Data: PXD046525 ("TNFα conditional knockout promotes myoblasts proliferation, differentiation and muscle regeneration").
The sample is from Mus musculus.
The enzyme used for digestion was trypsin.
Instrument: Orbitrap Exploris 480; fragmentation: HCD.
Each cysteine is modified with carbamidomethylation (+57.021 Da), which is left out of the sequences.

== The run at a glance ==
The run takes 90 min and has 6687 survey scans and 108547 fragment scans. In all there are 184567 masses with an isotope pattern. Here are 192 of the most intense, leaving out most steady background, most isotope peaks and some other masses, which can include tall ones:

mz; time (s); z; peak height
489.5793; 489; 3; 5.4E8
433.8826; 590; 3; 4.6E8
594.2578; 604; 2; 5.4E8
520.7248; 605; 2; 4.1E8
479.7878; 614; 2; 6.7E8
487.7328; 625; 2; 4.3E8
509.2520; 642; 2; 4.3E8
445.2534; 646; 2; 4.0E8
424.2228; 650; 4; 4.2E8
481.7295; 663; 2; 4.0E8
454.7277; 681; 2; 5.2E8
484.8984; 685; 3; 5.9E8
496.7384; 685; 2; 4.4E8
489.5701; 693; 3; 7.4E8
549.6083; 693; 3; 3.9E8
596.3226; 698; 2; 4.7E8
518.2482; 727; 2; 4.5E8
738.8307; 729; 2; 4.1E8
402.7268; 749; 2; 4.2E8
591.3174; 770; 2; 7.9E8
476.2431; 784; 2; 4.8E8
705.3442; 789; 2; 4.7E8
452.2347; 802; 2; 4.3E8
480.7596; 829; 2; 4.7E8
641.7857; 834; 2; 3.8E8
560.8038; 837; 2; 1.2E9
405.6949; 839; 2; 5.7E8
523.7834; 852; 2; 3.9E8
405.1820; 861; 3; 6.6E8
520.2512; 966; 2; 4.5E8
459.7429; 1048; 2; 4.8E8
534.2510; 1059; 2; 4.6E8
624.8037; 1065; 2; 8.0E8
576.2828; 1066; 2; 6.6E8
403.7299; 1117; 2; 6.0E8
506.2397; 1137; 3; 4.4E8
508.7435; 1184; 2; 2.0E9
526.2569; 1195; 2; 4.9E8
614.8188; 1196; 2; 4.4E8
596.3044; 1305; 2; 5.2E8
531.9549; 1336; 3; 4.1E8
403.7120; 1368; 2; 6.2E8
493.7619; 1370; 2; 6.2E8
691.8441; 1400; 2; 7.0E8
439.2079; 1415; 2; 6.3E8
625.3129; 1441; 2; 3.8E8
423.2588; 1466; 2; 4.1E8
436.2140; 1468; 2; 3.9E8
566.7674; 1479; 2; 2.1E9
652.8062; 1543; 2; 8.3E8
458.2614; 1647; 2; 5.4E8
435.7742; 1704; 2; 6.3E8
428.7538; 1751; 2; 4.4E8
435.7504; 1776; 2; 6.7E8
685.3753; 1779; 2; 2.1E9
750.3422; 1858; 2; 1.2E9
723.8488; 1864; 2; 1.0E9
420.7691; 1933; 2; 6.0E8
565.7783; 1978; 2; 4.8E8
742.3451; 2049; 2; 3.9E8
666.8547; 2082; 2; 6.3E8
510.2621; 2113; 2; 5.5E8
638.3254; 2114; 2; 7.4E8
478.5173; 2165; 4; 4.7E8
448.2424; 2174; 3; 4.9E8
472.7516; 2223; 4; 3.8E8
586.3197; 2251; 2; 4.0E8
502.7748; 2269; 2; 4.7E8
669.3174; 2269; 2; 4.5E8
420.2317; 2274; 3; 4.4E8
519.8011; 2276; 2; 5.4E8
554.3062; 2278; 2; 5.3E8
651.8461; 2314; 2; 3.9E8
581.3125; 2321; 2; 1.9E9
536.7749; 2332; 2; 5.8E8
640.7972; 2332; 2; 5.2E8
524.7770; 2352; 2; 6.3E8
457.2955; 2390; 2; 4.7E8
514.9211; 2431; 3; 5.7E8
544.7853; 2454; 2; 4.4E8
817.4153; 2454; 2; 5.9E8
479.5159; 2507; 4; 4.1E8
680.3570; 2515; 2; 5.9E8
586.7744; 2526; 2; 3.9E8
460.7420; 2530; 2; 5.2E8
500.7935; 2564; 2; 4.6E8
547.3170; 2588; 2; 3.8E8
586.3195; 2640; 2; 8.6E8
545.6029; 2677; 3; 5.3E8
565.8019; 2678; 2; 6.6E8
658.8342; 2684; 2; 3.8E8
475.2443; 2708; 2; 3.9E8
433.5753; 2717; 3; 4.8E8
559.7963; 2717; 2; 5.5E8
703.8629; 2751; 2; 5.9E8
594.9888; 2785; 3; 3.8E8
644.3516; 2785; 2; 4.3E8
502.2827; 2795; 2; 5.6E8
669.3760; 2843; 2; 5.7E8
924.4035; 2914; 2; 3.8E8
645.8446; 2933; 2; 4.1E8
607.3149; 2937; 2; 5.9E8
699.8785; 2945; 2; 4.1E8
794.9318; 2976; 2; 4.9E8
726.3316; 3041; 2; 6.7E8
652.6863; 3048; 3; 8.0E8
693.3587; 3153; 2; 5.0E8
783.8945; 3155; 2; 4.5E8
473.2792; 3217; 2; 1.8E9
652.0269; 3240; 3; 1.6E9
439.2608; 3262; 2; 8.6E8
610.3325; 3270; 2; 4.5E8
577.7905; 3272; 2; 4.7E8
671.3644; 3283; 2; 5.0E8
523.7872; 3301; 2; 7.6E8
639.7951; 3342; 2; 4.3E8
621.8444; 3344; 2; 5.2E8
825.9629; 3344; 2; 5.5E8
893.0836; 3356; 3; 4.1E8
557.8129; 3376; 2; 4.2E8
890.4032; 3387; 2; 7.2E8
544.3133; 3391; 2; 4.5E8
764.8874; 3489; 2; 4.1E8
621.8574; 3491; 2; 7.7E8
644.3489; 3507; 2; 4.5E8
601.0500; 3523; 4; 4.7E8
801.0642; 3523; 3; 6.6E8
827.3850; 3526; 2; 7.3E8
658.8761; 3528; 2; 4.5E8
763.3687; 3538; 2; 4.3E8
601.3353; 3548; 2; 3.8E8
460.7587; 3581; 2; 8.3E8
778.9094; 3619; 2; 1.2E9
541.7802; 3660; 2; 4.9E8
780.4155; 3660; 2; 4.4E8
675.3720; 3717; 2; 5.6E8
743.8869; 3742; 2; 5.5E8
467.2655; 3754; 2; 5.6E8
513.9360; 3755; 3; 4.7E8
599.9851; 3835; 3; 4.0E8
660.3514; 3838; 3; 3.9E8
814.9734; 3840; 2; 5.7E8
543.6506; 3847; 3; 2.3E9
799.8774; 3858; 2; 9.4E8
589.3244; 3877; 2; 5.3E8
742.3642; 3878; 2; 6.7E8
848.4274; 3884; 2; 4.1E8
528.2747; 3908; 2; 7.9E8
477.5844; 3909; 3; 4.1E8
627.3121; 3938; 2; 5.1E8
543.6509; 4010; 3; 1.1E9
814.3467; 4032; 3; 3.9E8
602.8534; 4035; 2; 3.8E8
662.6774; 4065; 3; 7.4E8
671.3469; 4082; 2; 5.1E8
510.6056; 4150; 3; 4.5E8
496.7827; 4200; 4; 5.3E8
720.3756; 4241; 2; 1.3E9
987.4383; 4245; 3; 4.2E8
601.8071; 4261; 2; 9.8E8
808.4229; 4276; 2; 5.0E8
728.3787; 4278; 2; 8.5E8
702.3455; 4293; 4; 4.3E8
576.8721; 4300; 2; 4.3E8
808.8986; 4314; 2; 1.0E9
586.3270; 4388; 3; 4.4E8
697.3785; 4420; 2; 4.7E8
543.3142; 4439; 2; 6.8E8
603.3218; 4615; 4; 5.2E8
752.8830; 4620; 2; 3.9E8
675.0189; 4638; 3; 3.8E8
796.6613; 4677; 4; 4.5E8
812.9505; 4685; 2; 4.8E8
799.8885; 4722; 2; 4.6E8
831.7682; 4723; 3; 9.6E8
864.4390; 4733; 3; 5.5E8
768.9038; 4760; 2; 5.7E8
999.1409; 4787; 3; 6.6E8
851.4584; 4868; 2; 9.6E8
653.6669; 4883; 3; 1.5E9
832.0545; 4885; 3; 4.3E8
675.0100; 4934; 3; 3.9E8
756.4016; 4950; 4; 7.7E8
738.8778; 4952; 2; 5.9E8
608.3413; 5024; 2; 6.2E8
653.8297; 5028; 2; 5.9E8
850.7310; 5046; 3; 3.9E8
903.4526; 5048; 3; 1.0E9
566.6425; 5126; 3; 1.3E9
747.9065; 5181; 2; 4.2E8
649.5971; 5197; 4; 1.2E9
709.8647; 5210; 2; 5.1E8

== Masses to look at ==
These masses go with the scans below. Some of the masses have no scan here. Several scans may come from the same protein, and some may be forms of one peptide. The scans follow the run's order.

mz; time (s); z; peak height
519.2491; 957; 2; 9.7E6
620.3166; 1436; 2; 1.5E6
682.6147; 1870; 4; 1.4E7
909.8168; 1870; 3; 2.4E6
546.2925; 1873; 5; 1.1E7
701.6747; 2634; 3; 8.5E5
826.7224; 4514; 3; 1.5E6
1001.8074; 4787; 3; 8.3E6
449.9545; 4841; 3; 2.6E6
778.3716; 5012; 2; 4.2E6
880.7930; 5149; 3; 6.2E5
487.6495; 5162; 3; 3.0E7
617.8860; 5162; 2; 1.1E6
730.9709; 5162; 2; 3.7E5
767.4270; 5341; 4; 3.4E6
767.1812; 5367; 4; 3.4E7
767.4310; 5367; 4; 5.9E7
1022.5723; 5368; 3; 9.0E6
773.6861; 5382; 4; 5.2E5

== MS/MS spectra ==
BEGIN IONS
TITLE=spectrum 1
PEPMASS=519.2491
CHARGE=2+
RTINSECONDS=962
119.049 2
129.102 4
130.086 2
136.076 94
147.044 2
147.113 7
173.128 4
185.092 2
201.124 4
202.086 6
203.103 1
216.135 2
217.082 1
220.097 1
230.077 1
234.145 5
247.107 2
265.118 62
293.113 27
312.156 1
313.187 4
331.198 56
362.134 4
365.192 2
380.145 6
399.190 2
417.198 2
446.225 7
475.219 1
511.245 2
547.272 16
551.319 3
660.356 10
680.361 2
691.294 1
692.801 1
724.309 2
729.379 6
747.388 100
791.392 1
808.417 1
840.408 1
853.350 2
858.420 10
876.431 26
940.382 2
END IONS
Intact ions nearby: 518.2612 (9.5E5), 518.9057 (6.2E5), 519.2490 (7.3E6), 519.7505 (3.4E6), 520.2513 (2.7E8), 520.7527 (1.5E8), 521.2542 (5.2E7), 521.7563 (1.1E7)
Possible sequences:
- DNQEGTFVK (confidence 0.90)
Explained peaks:
147.113 → y1
129.102 → y1-H2O
551.319 → y5
130.086 → y1-NH3
680.361 → y6
230.077 → b2
791.392 → y7-NH3
808.417 → y7

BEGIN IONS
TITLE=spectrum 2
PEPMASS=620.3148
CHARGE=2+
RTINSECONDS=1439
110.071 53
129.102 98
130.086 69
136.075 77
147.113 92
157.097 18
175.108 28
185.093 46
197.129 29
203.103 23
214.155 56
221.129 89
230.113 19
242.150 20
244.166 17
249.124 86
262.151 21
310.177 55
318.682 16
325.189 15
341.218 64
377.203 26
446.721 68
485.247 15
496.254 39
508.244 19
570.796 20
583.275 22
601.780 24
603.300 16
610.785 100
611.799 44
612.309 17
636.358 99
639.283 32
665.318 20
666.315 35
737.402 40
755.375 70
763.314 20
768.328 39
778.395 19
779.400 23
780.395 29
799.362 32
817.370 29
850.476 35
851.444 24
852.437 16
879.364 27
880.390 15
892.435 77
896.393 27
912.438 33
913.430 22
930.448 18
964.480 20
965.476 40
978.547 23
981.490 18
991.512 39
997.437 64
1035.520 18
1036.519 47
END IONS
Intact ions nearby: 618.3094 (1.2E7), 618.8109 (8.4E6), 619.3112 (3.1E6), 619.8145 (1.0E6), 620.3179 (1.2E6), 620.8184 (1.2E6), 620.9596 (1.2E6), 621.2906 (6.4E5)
Possible sequences:
- TFVHCATIYK (confidence 0.99)
Explained peaks:
129.102 → y1-H2O
147.113 → y1
221.129 → a2
249.124 → b2
892.435 → y7
136.075 → immonium Y
755.375 → y6
130.086 → y1-NH3
446.721 → y7^2
310.177 → y2
110.071 → immonium H
611.799 → precursor-NH3^2
991.512 → y8
496.254 → y8^2
912.438 → b8-H2O
799.362 → b7-H2O
817.370 → b7
930.448 → b8
485.247 → b4

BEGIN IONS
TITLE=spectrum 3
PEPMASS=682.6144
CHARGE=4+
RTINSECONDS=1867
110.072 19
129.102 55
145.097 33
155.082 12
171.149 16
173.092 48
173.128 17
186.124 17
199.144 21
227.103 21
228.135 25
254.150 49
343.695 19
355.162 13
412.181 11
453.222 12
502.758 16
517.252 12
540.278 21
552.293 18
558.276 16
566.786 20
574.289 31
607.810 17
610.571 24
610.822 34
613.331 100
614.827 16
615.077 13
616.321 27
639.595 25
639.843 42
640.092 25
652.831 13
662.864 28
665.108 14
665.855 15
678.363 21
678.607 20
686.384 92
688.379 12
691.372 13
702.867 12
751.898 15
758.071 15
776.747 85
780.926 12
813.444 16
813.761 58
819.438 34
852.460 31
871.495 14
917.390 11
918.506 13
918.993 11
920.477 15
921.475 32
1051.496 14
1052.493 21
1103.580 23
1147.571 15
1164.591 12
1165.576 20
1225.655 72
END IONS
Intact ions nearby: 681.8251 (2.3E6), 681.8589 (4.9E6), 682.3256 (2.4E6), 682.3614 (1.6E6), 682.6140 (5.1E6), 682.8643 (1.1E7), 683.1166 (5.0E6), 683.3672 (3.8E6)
Possible sequences:
- ATVQGAQHVFQHVVPQEGKPVTNQK (confidence 0.90)
Explained peaks:
613.331 → y11^2
686.384 → y6
776.747 → y21^3
1225.655 → y11
129.102 → y1-H2O
254.150 → b3-H2O
173.092 → b2
639.843 → y23^4 13C
819.438 → y22^3
145.097 → a2
852.460 → y23^3
662.864 → y12^2
640.092 → y23^4 13C2
639.595 → y23^4
228.135 → internal VQ
199.144 → internal VV
678.363 → precursor-NH3^4
540.278 → internal PQEGK
110.072 → immonium H
343.695 → y6^2
186.124 → internal GK
614.827 → y22^4
171.149 → internal VV-CO
751.898 → b14^2
871.495 → y8
652.831 → b12^2
355.162 → internal PQE
615.077 → y22^4 13C
691.372 → y18^3
155.082 → b2-H2O
780.926 → y14^2
412.181 → internal PQEG

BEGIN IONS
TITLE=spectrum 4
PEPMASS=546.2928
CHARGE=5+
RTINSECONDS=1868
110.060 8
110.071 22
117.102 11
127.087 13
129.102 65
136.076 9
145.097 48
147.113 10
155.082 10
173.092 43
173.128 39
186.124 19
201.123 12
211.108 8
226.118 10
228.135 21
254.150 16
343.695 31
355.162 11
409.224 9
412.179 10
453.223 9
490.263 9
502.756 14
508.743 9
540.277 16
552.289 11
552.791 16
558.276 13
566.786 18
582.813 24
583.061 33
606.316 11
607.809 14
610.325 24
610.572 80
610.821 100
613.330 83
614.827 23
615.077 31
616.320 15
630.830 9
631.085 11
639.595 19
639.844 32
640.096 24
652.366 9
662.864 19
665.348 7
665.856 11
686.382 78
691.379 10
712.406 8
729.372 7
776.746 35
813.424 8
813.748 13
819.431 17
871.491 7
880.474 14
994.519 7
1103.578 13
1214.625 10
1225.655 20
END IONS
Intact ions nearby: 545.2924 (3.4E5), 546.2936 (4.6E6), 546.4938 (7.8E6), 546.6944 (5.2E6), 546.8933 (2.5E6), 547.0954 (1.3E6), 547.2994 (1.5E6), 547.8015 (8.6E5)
Same neutral mass as scan 3, in a different charge state and at about the same time. The peaks in common include that scan's y6, y6^2, y11, y11^2, y12^2, y18^3, y21^3 and y22^3.
Possible sequences:
- ATVQGAQHVFQHVVPQEGKPVTNQK (confidence 0.90)
Explained peaks:
613.330 → y11^2
686.382 → y6
129.102 → y1-H2O
145.097 → a2
173.092 → b2
776.746 → y21^3
343.695 → y6^2
110.071 → immonium H
1225.655 → y11
662.864 → y12^2
819.431 → y22^3
254.150 → b3-H2O
540.277 → internal PQEGK
355.162 → internal PQE
155.082 → b2-H2O
691.379 → y18^3
147.113 → y1
409.224 → y11^3
490.263 → y4
712.406 → y13^2

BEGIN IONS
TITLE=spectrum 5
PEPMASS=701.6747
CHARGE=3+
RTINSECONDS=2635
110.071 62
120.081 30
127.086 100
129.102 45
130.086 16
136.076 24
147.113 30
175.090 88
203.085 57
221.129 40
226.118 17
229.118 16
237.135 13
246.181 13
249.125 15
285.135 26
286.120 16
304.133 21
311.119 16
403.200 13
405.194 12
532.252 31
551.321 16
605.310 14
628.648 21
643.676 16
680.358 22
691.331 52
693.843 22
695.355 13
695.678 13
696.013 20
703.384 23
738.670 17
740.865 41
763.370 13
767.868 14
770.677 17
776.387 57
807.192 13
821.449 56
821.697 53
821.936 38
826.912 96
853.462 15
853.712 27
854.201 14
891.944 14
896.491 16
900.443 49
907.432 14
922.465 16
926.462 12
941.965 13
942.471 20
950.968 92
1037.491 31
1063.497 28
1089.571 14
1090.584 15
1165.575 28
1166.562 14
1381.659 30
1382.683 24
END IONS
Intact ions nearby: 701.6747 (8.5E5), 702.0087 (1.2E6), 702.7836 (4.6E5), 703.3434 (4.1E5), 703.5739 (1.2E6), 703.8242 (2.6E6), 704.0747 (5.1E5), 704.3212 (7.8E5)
Against scan 1, this peptide measures about 1065.52 Da heavier. Recurring here: that scan's y1, y5 and y6.
Possible sequences:
- AMTFTAVSEKDNQEGTFVK (confidence 0.99)
Explained peaks:
826.912 → y15^2
950.968 → y17^2
175.090 → a2
776.387 → y14^2
203.085 → b2
691.331 → y12^2
900.443 → y16^2
129.102 → y1-H2O
740.865 → y13^2
221.129 → internal TF-CO
1037.491 → y9
147.113 → y1
1381.659 → y12
120.081 → immonium F
1165.575 → y10
680.358 → y6
304.133 → b3
942.471 → y17-H2O^2 13C
551.321 → y5
130.086 → y1-NH3
286.120 → b3-H2O
922.465 → y8
249.125 → internal TF
767.868 → y14-NH3^2
941.965 → y17-H2O^2
246.181 → y2

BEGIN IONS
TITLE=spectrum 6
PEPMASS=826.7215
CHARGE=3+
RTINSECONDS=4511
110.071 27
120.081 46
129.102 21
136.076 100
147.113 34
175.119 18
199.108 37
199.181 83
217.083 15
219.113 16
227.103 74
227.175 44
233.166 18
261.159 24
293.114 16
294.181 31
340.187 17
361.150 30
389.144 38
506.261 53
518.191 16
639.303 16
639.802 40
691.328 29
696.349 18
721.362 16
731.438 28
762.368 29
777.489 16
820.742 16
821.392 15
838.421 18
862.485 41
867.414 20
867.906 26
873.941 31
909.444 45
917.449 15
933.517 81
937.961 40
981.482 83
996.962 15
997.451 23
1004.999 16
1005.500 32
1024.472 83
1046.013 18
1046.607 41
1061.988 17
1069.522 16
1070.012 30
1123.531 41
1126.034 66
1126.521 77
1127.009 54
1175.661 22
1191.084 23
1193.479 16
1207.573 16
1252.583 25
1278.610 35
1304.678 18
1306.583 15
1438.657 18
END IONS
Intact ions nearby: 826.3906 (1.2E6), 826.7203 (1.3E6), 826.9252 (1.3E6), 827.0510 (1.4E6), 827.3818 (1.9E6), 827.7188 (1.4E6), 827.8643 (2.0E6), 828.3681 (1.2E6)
Possible sequences:
- QNYE[Dehydrated]SGAASFHSLSLHMQDFVK (confidence 0.35)
- IIEECVSQIVLHCSGMDPDFK picked at isotope +1 (confidence 0.10)
- QNYES[Dehydrated]GAASFHSLSLHMQDFVK (confidence 0.05)
Explained peaks, assuming the first:
136.076 → immonium Y
981.482 → y18^2
120.081 → immonium F
909.444 → y16^2
937.961 → y17^2
389.144 → b3-NH3
147.113 → y1
873.941 → y15^2
110.071 → immonium H
129.102 → y1-H2O
838.421 → y14^2
1304.678 → y11
721.362 → y12^2

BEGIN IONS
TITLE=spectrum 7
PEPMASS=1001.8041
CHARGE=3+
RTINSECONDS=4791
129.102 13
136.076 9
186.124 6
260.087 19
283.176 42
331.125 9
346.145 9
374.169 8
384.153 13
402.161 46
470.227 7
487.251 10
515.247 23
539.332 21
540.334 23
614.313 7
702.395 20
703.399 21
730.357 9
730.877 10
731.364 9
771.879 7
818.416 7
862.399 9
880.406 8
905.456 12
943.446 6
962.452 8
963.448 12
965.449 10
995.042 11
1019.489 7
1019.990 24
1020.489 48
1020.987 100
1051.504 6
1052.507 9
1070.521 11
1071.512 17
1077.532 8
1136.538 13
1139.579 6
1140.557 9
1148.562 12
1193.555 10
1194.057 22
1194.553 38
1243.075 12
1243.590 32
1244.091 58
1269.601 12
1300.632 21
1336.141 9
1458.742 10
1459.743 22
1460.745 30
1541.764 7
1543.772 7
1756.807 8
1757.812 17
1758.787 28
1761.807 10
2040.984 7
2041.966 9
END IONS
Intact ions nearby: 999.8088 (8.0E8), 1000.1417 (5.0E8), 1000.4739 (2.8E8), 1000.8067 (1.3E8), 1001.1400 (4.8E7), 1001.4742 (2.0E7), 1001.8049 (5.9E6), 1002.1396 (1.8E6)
Possible sequences:
- SGDAAIVDMVP[Oxidation]GKPMCVESFSDYSPLGR picked at isotope +2 (confidence 0.75)
Explained peaks:
1244.091 → y22^2
402.161 → b5
283.176 → internal GKP
1194.553 → y21^2
515.247 → b6
1300.632 → y23^2
260.087 → b3
1071.512 → y19^2
384.153 → b5-H2O
487.251 → a6
965.449 → y17^2
136.076 → immonium Y
346.145 → internal VDM
331.125 → b4
1336.141 → y24^2
374.169 → a5
614.313 → b7

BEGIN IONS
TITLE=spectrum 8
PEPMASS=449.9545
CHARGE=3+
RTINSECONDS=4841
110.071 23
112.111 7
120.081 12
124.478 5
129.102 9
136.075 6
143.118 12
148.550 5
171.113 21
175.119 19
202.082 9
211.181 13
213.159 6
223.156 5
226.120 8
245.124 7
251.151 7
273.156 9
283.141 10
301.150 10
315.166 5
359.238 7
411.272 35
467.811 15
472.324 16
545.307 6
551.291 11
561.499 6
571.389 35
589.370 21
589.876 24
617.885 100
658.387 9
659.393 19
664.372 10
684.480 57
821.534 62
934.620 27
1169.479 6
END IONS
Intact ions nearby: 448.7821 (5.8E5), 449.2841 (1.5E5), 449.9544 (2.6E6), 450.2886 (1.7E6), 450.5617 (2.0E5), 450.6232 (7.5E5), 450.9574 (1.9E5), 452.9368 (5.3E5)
Possible sequences:
- LGGSVLHLVLALR (confidence 0.99)
Explained peaks:
617.885 → y12^2
821.534 → y7
684.480 → y6
411.272 → y7^2
571.389 → y5
934.620 → y8
589.876 → y11^2 13C
110.071 → immonium H
171.113 → b2
589.370 → y11^2
175.119 → y1
472.324 → y4
467.811 → y8^2
143.118 → a2
301.150 → internal GGSV
664.372 → b7
202.082 → internal GGS
359.238 → y3
251.151 → internal LH
213.159 → internal VL
315.166 → b4
223.156 → internal LH-CO

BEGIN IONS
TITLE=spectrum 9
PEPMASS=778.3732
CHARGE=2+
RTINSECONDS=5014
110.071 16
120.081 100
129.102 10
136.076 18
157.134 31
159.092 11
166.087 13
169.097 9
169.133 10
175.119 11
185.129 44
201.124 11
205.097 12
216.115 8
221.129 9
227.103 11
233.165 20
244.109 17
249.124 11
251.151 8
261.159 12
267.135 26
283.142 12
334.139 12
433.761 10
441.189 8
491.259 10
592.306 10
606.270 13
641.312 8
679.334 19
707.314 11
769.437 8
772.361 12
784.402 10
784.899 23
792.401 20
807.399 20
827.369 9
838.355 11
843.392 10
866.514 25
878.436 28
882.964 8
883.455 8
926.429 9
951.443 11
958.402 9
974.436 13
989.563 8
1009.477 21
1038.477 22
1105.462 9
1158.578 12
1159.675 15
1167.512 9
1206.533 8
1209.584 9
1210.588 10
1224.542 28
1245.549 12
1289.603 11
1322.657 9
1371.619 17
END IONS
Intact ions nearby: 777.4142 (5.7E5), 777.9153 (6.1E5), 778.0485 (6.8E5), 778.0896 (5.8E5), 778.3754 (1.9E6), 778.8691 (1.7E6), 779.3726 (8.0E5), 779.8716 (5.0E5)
Possible sequences:
- LAFGESLMTHAMTF (confidence 0.90)
Explained peaks:
120.081 → immonium F
185.129 → b2
157.134 → a2
1224.542 → y11
267.135 → y2
1038.477 → y9
1371.619 → y12
110.071 → immonium H
606.270 → y5
166.087 → y1
205.097 → internal FG
334.139 → internal FGE
838.355 → y7
707.314 → y6
1289.603 → b12
249.124 → y2-H2O
951.443 → y8
201.124 → internal SL
1167.512 → y10
441.189 → internal MTHA
1206.533 → y11-H2O

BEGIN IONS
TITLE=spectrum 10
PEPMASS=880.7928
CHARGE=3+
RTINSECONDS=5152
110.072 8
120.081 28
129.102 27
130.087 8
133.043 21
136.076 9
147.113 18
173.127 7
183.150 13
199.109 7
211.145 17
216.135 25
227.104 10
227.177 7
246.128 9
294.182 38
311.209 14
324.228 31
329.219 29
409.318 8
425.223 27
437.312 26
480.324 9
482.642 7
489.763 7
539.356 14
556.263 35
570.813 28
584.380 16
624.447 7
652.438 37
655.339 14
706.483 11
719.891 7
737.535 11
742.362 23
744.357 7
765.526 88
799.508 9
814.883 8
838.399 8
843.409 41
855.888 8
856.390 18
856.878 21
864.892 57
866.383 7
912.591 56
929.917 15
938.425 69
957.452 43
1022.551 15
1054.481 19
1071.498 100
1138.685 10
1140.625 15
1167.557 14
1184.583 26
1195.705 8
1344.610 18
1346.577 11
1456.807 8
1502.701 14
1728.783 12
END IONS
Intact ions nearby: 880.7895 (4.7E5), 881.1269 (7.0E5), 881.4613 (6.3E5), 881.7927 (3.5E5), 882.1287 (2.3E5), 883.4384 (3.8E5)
Possible sequences:
- SKLPILIFPEGTCINNTSVMMFK (confidence 0.99)
Explained peaks:
1071.498 → y9
765.526 → b7
938.425 → y16^2
864.892 → y15^2
912.591 → b8
957.452 → y8
843.409 → y7
294.182 → y2
652.438 → b6
556.263 → y4
324.228 → internal LPI
329.219 → b3
120.081 → immonium F
425.223 → y3
129.102 → y1-H2O
437.312 → internal LPIL
1184.583 → y10
216.135 → b2
742.362 → y6
133.043 → immonium C(cam)
1054.481 → y9-NH3
147.113 → y1
1344.610 → y11
856.390 → y15-NH3^2
211.145 → internal LP
584.380 → internal PILIF
929.917 → y16-NH3^2
1167.557 → y10-NH3
1502.701 → y13
311.209 → b3-H2O
655.339 → y5
539.356 → b5
183.150 → internal LP-CO
1728.783 → y15
1138.685 → b10
227.104 → internal PE
855.888 → y15-H2O^2
1456.807 → b13
130.087 → y1-NH3
1195.705 → b11
719.891 → b13-H2O^2
227.177 → internal IL
624.447 → a6
199.109 → b2-NH3

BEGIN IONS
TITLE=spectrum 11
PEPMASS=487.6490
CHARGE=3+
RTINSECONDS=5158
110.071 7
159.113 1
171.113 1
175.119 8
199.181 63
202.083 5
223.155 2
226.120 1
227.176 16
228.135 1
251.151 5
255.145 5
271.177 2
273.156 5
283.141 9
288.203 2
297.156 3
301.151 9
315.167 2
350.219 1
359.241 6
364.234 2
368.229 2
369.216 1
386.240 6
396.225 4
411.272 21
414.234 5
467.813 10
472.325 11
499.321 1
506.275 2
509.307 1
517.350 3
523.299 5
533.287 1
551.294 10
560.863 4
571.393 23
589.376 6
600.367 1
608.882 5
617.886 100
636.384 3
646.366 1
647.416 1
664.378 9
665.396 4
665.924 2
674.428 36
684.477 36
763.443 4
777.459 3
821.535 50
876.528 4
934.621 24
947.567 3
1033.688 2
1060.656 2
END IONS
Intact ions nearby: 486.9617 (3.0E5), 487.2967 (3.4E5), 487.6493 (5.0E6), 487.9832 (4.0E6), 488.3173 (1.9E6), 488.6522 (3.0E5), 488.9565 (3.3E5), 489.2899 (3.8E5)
Compared with scan 8, the neutral mass is about 113.08 Da heavier. Recurring here: scan 8's y5, y6, y7, y7^2, y8, y8^2, y11^2 and y12^2. Moved by the same mass: that scan's b7 to 777.459 (b8 here).
Possible sequences:
- ILGGSVLHLVLALR (confidence 0.99)
Explained peaks:
617.886 → y12^2
199.181 → a2
821.535 → y7
674.428 → y13^2
684.477 → y6
934.621 → y8
571.393 → y5
411.272 → y7^2
227.176 → b2
472.325 → y4
467.813 → y8^2
301.151 → internal GGSV
175.119 → y1
110.071 → immonium H
589.376 → y11^2
359.241 → y3
251.151 → internal LH
608.882 → y12-H2O^2
202.083 → internal GGS
560.863 → y10^2
517.350 → y9^2
777.459 → b8
315.167 → internal LGGS
223.155 → internal LH-CO
288.203 → y2
1033.688 → y9
271.177 → y2-NH3
364.234 → internal LHL
171.113 → internal LG
350.219 → internal VLH
228.135 → internal LGG
509.307 → b6-H2O

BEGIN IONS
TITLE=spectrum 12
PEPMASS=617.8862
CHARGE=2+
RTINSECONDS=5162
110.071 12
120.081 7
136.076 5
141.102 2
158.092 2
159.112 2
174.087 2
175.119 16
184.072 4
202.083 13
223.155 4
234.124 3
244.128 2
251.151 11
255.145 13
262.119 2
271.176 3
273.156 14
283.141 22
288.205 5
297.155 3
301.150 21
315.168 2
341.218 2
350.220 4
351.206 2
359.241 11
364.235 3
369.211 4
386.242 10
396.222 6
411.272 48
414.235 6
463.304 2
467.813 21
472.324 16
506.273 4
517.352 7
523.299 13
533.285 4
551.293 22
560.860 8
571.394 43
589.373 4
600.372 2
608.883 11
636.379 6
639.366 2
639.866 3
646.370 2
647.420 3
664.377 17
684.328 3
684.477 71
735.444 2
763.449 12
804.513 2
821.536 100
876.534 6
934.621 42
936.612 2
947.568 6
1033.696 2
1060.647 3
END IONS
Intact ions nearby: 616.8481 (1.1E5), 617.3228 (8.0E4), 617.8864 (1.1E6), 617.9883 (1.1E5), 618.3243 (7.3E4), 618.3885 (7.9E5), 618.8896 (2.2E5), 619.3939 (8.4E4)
Against scan 8, the neutral mass is about 113.08 Da lighter. The peaks in common include scan 8's y4, y5, y6, y7, y7^2, y8, y8^2 and y11^2. Moved by the same mass: that scan's b4 to 202.083 (b3 here), b7 to 551.293 (b6 here).
Possible sequences:
- GGSVLHLVLALR (confidence 0.99)
Explained peaks:
821.536 → y7
684.477 → y6
411.272 → y7^2
571.394 → y5
934.621 → y8
551.293 → b6
283.141 → b4-H2O
301.150 → b4
467.813 → y8^2
664.377 → b7
472.324 → y4
175.119 → y1
273.156 → a4
202.083 → b3
523.299 → a6
110.071 → immonium H
763.449 → b8
608.883 → precursor-H2O^2
251.151 → internal LH
359.241 → y3
386.242 → a5
560.860 → y10^2
517.352 → y9^2
876.534 → b9
947.568 → b10
414.235 → b5
636.379 → a7
396.222 → b5-H2O
288.205 → y2
589.373 → y11^2
350.220 → internal VLH
184.072 → b3-H2O
223.155 → internal LH-CO
533.285 → b6-H2O
1060.647 → b11
364.235 → internal LHL
271.176 → y2-NH3
1033.696 → y9
646.370 → b7-H2O
804.513 → y7-NH3
158.092 → y1-NH3
463.304 → internal VLHL
174.087 → a3
244.128 → internal GSV

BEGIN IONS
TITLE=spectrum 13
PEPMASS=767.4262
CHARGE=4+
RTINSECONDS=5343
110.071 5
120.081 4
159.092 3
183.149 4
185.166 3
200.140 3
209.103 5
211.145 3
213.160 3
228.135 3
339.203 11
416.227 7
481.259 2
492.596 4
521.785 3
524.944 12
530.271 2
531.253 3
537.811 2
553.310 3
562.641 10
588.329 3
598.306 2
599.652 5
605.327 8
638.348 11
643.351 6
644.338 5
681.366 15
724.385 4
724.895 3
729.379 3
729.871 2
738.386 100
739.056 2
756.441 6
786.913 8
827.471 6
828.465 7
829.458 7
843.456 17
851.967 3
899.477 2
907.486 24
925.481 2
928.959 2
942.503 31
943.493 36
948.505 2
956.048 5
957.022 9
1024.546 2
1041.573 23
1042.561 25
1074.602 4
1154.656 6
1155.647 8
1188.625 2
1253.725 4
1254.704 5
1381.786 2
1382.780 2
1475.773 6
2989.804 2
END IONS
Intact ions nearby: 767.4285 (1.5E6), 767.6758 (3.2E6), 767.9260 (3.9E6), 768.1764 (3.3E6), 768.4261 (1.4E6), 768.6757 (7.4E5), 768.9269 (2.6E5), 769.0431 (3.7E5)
Possible sequences:
- HAFEIIHLLTGENPLQVLVN[Deamidated]AIINSGPR (confidence 0.60)
- HAFEIIHLLTGENPLQVLVNAIIN[Deamidated]SGPR (confidence 0.30)
Explained peaks, assuming the first:
738.386 → b13^2
942.503 → y9
907.486 → b16^2
1041.573 → y10
843.456 → b15^2
681.366 → b12^2
524.944 → b14^3
339.203 → internal PLQ
638.348 → b17^3
562.641 → b15^3
957.022 → b17^2
786.913 → b14^2
605.327 → b16^3
416.227 → y4
1154.656 → y11
643.351 → y6
1475.773 → b13
827.471 → y8
756.441 → y7
110.071 → immonium H
209.103 → b2
120.081 → immonium F
1253.725 → y12
492.596 → b13^3
183.149 → internal PL-CO
1074.602 → b9
588.329 → b10^2
200.140 → internal QV-CO
213.160 → internal VL
729.379 → b13-H2O^2
185.166 → internal VL-CO
228.135 → internal QV
211.145 → internal PL
1382.780 → y13 13C
925.481 → y9-NH3
729.871 → b13-NH3^2
530.271 → y5
598.306 → b5
1381.786 → y13
1024.546 → y10-NH3
537.811 → b9^2
948.505 → b17-NH3^2

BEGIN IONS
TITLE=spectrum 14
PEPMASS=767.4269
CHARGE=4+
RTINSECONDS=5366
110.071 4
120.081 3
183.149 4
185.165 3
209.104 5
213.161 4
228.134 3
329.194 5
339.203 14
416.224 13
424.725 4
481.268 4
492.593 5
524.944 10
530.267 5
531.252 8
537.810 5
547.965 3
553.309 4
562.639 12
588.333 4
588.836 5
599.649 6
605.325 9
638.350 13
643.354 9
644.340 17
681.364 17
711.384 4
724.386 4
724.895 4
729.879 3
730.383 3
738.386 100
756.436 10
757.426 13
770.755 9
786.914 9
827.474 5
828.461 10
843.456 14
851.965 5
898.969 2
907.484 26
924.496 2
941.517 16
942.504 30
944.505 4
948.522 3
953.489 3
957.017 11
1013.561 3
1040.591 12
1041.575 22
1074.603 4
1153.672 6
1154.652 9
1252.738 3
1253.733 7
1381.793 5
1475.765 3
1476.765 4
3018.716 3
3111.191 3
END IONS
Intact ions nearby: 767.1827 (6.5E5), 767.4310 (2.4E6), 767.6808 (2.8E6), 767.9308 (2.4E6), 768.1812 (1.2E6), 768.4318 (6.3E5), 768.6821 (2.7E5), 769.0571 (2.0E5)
Possible sequences:
- HAFEIIHLLTGENPLQVLVN[Deamidated]AIINSGPR (confidence 0.45)
- HAFEIIHLLTGENPLQVLVNAIIN[Deamidated]SGPR (confidence 0.35)
- HAFEIIHLLTGENPLQVLVNAIINSGPR picked at isotope +1 (confidence 0.10)
Explained peaks, assuming the first:
738.386 → b13^2
942.504 → y9
907.484 → b16^2
1041.575 → y10
681.364 → b12^2
843.456 → b15^2
339.203 → internal PLQ
416.224 → y4
638.350 → b17^3
562.639 → b15^3
957.017 → b17^2
524.944 → b14^3
756.436 → y7
786.914 → b14^2
605.325 → b16^3
1154.652 → y11
643.354 → y6
1253.733 → y12
209.104 → b2
1381.793 → y13
537.810 → b9^2
492.593 → b13^3
588.836 → b10^2 13C
530.267 → y5
827.474 → y8
329.194 → y3
481.268 → b8^2
1074.603 → b9
588.333 → b10^2
424.725 → b7^2
711.384 → b6
110.071 → immonium H
1476.765 → b13 13C
213.161 → internal VL
1013.561 → b18^2
1475.765 → b13
730.383 → b13-NH3^2 13C
228.134 → internal QV
729.879 → b13-NH3^2
120.081 → immonium F
185.165 → internal VL-CO
898.969 → b16-NH3^2
924.496 → y9-H2O

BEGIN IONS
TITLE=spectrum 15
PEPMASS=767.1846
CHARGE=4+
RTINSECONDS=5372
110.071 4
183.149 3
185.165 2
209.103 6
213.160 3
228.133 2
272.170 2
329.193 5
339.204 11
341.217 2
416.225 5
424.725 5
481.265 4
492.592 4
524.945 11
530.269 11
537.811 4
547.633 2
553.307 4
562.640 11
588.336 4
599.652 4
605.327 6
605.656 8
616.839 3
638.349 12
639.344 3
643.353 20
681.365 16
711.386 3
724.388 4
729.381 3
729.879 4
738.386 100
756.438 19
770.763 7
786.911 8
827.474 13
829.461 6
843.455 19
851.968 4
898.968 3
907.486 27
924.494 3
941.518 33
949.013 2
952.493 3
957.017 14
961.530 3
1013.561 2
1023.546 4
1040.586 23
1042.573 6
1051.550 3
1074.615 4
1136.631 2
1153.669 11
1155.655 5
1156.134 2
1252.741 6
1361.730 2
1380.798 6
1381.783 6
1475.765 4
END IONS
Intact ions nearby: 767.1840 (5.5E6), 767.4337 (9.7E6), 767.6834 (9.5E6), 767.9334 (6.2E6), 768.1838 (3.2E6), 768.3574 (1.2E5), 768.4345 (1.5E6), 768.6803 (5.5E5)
Possible sequences:
- HAFEIIHLLTGENPLQVLVNAIINSGPR (confidence 0.90)
Explained peaks:
738.386 → b13^2
941.518 → y9
907.486 → b16^2
1040.586 → y10
643.353 → y6
756.438 → y7
843.455 → b15^2
681.365 → b12^2
957.017 → b17^2
827.474 → y8
638.349 → b17^3
530.269 → y5
524.945 → b14^3
562.640 → b15^3
339.204 → internal PLQ
1153.669 → y11
786.911 → b14^2
605.656 → b16^3 13C
770.763 → b21^3
605.327 → b16^3
1252.741 → y12
209.103 → b2
1380.798 → y13
329.193 → y3
424.725 → b7^2
416.225 → y4
481.265 → b8^2
588.336 → b10^2
537.811 → b9^2
110.071 → immonium H
729.879 → b13-NH3^2
492.592 → b13^3
1074.615 → b9
1475.765 → b13
616.839 → b11^2
711.386 → b6
924.494 → y9-NH3
961.530 → b8
213.160 → internal VL
898.968 → b16-NH3^2
729.381 → b13-H2O^2
185.165 → internal VL-CO
1013.561 → b18^2
341.217 → internal LQV
1361.730 → b12
228.133 → internal QV
272.170 → y2

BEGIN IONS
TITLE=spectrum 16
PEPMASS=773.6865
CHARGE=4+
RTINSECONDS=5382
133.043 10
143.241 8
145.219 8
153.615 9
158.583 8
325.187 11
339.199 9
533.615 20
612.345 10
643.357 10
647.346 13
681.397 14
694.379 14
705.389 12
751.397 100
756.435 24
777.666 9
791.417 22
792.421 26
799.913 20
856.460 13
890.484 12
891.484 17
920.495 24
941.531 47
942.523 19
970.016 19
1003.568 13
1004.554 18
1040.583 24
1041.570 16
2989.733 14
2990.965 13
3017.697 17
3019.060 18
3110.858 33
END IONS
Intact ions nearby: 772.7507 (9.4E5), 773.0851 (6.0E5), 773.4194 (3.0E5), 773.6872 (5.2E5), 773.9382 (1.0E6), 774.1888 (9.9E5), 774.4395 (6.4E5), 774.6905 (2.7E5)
Possible sequences: unassigned

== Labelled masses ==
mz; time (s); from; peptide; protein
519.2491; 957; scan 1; DNQEGTFVK; Blmh
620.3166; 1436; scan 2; TFVHCATIYK; Rhot2
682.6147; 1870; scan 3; ATVQGAQHVFQHVVPQEGKPVTNQK; Blmh
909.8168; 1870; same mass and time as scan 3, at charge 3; ATVQGAQHVFQHVVPQEGKPVTNQK; Blmh
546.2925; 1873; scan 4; ATVQGAQHVFQHVVPQEGKPVTNQK; Blmh
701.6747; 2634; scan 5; AMTFTAVSEKDNQEGTFVK; Blmh
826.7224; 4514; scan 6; QNYE[Dehydrated]SGAASFHSLSLHMQDFVK (only a guess); Pcyox1l, if the peptide is right
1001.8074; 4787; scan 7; SGDAAIVDMVP[Oxidation]GKPMCVESFSDYSPLGR picked at isotope +2 (uncertain); a variant or close relative of Eef1a1, if the peptide is right
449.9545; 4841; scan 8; LGGSVLHLVLALR; Nedd8
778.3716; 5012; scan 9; LAFGESLMTHAMTF; Blmh
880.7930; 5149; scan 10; SKLPILIFPEGTCINNTSVMMFK; Gpat4
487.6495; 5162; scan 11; ILGGSVLHLVLALR; Nedd8
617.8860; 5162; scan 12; GGSVLHLVLALR; Nedd8
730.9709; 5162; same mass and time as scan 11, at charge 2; ILGGSVLHLVLALR; Nedd8
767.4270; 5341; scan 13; HAFEIIHLLTGENPLQVLVN[Deamidated]AIINSGPR (site uncertain); Rps5
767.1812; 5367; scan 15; HAFEIIHLLTGENPLQVLVNAIINSGPR; Rps5
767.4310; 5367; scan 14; HAFEIIHLLTGENPLQVLVN[Deamidated]AIINSGPR (modification uncertain); Rps5
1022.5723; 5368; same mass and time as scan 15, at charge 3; HAFEIIHLLTGENPLQVLVNAIINSGPR; Rps5
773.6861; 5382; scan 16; unlabelled; -

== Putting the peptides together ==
- Scans 1, 3, 4, 5 and 9: 4 peptides of Bleomycin hydrolase (Blmh, Q8R016). These scans cover residues 44-68 and 363-391 of its 455 residues.
- Scans 8, 11 and 12: 3 peptides of Ubiquitin-like protein NEDD8 (Nedd8, P29595). These scans cover residues 61-74 of its 81 residues.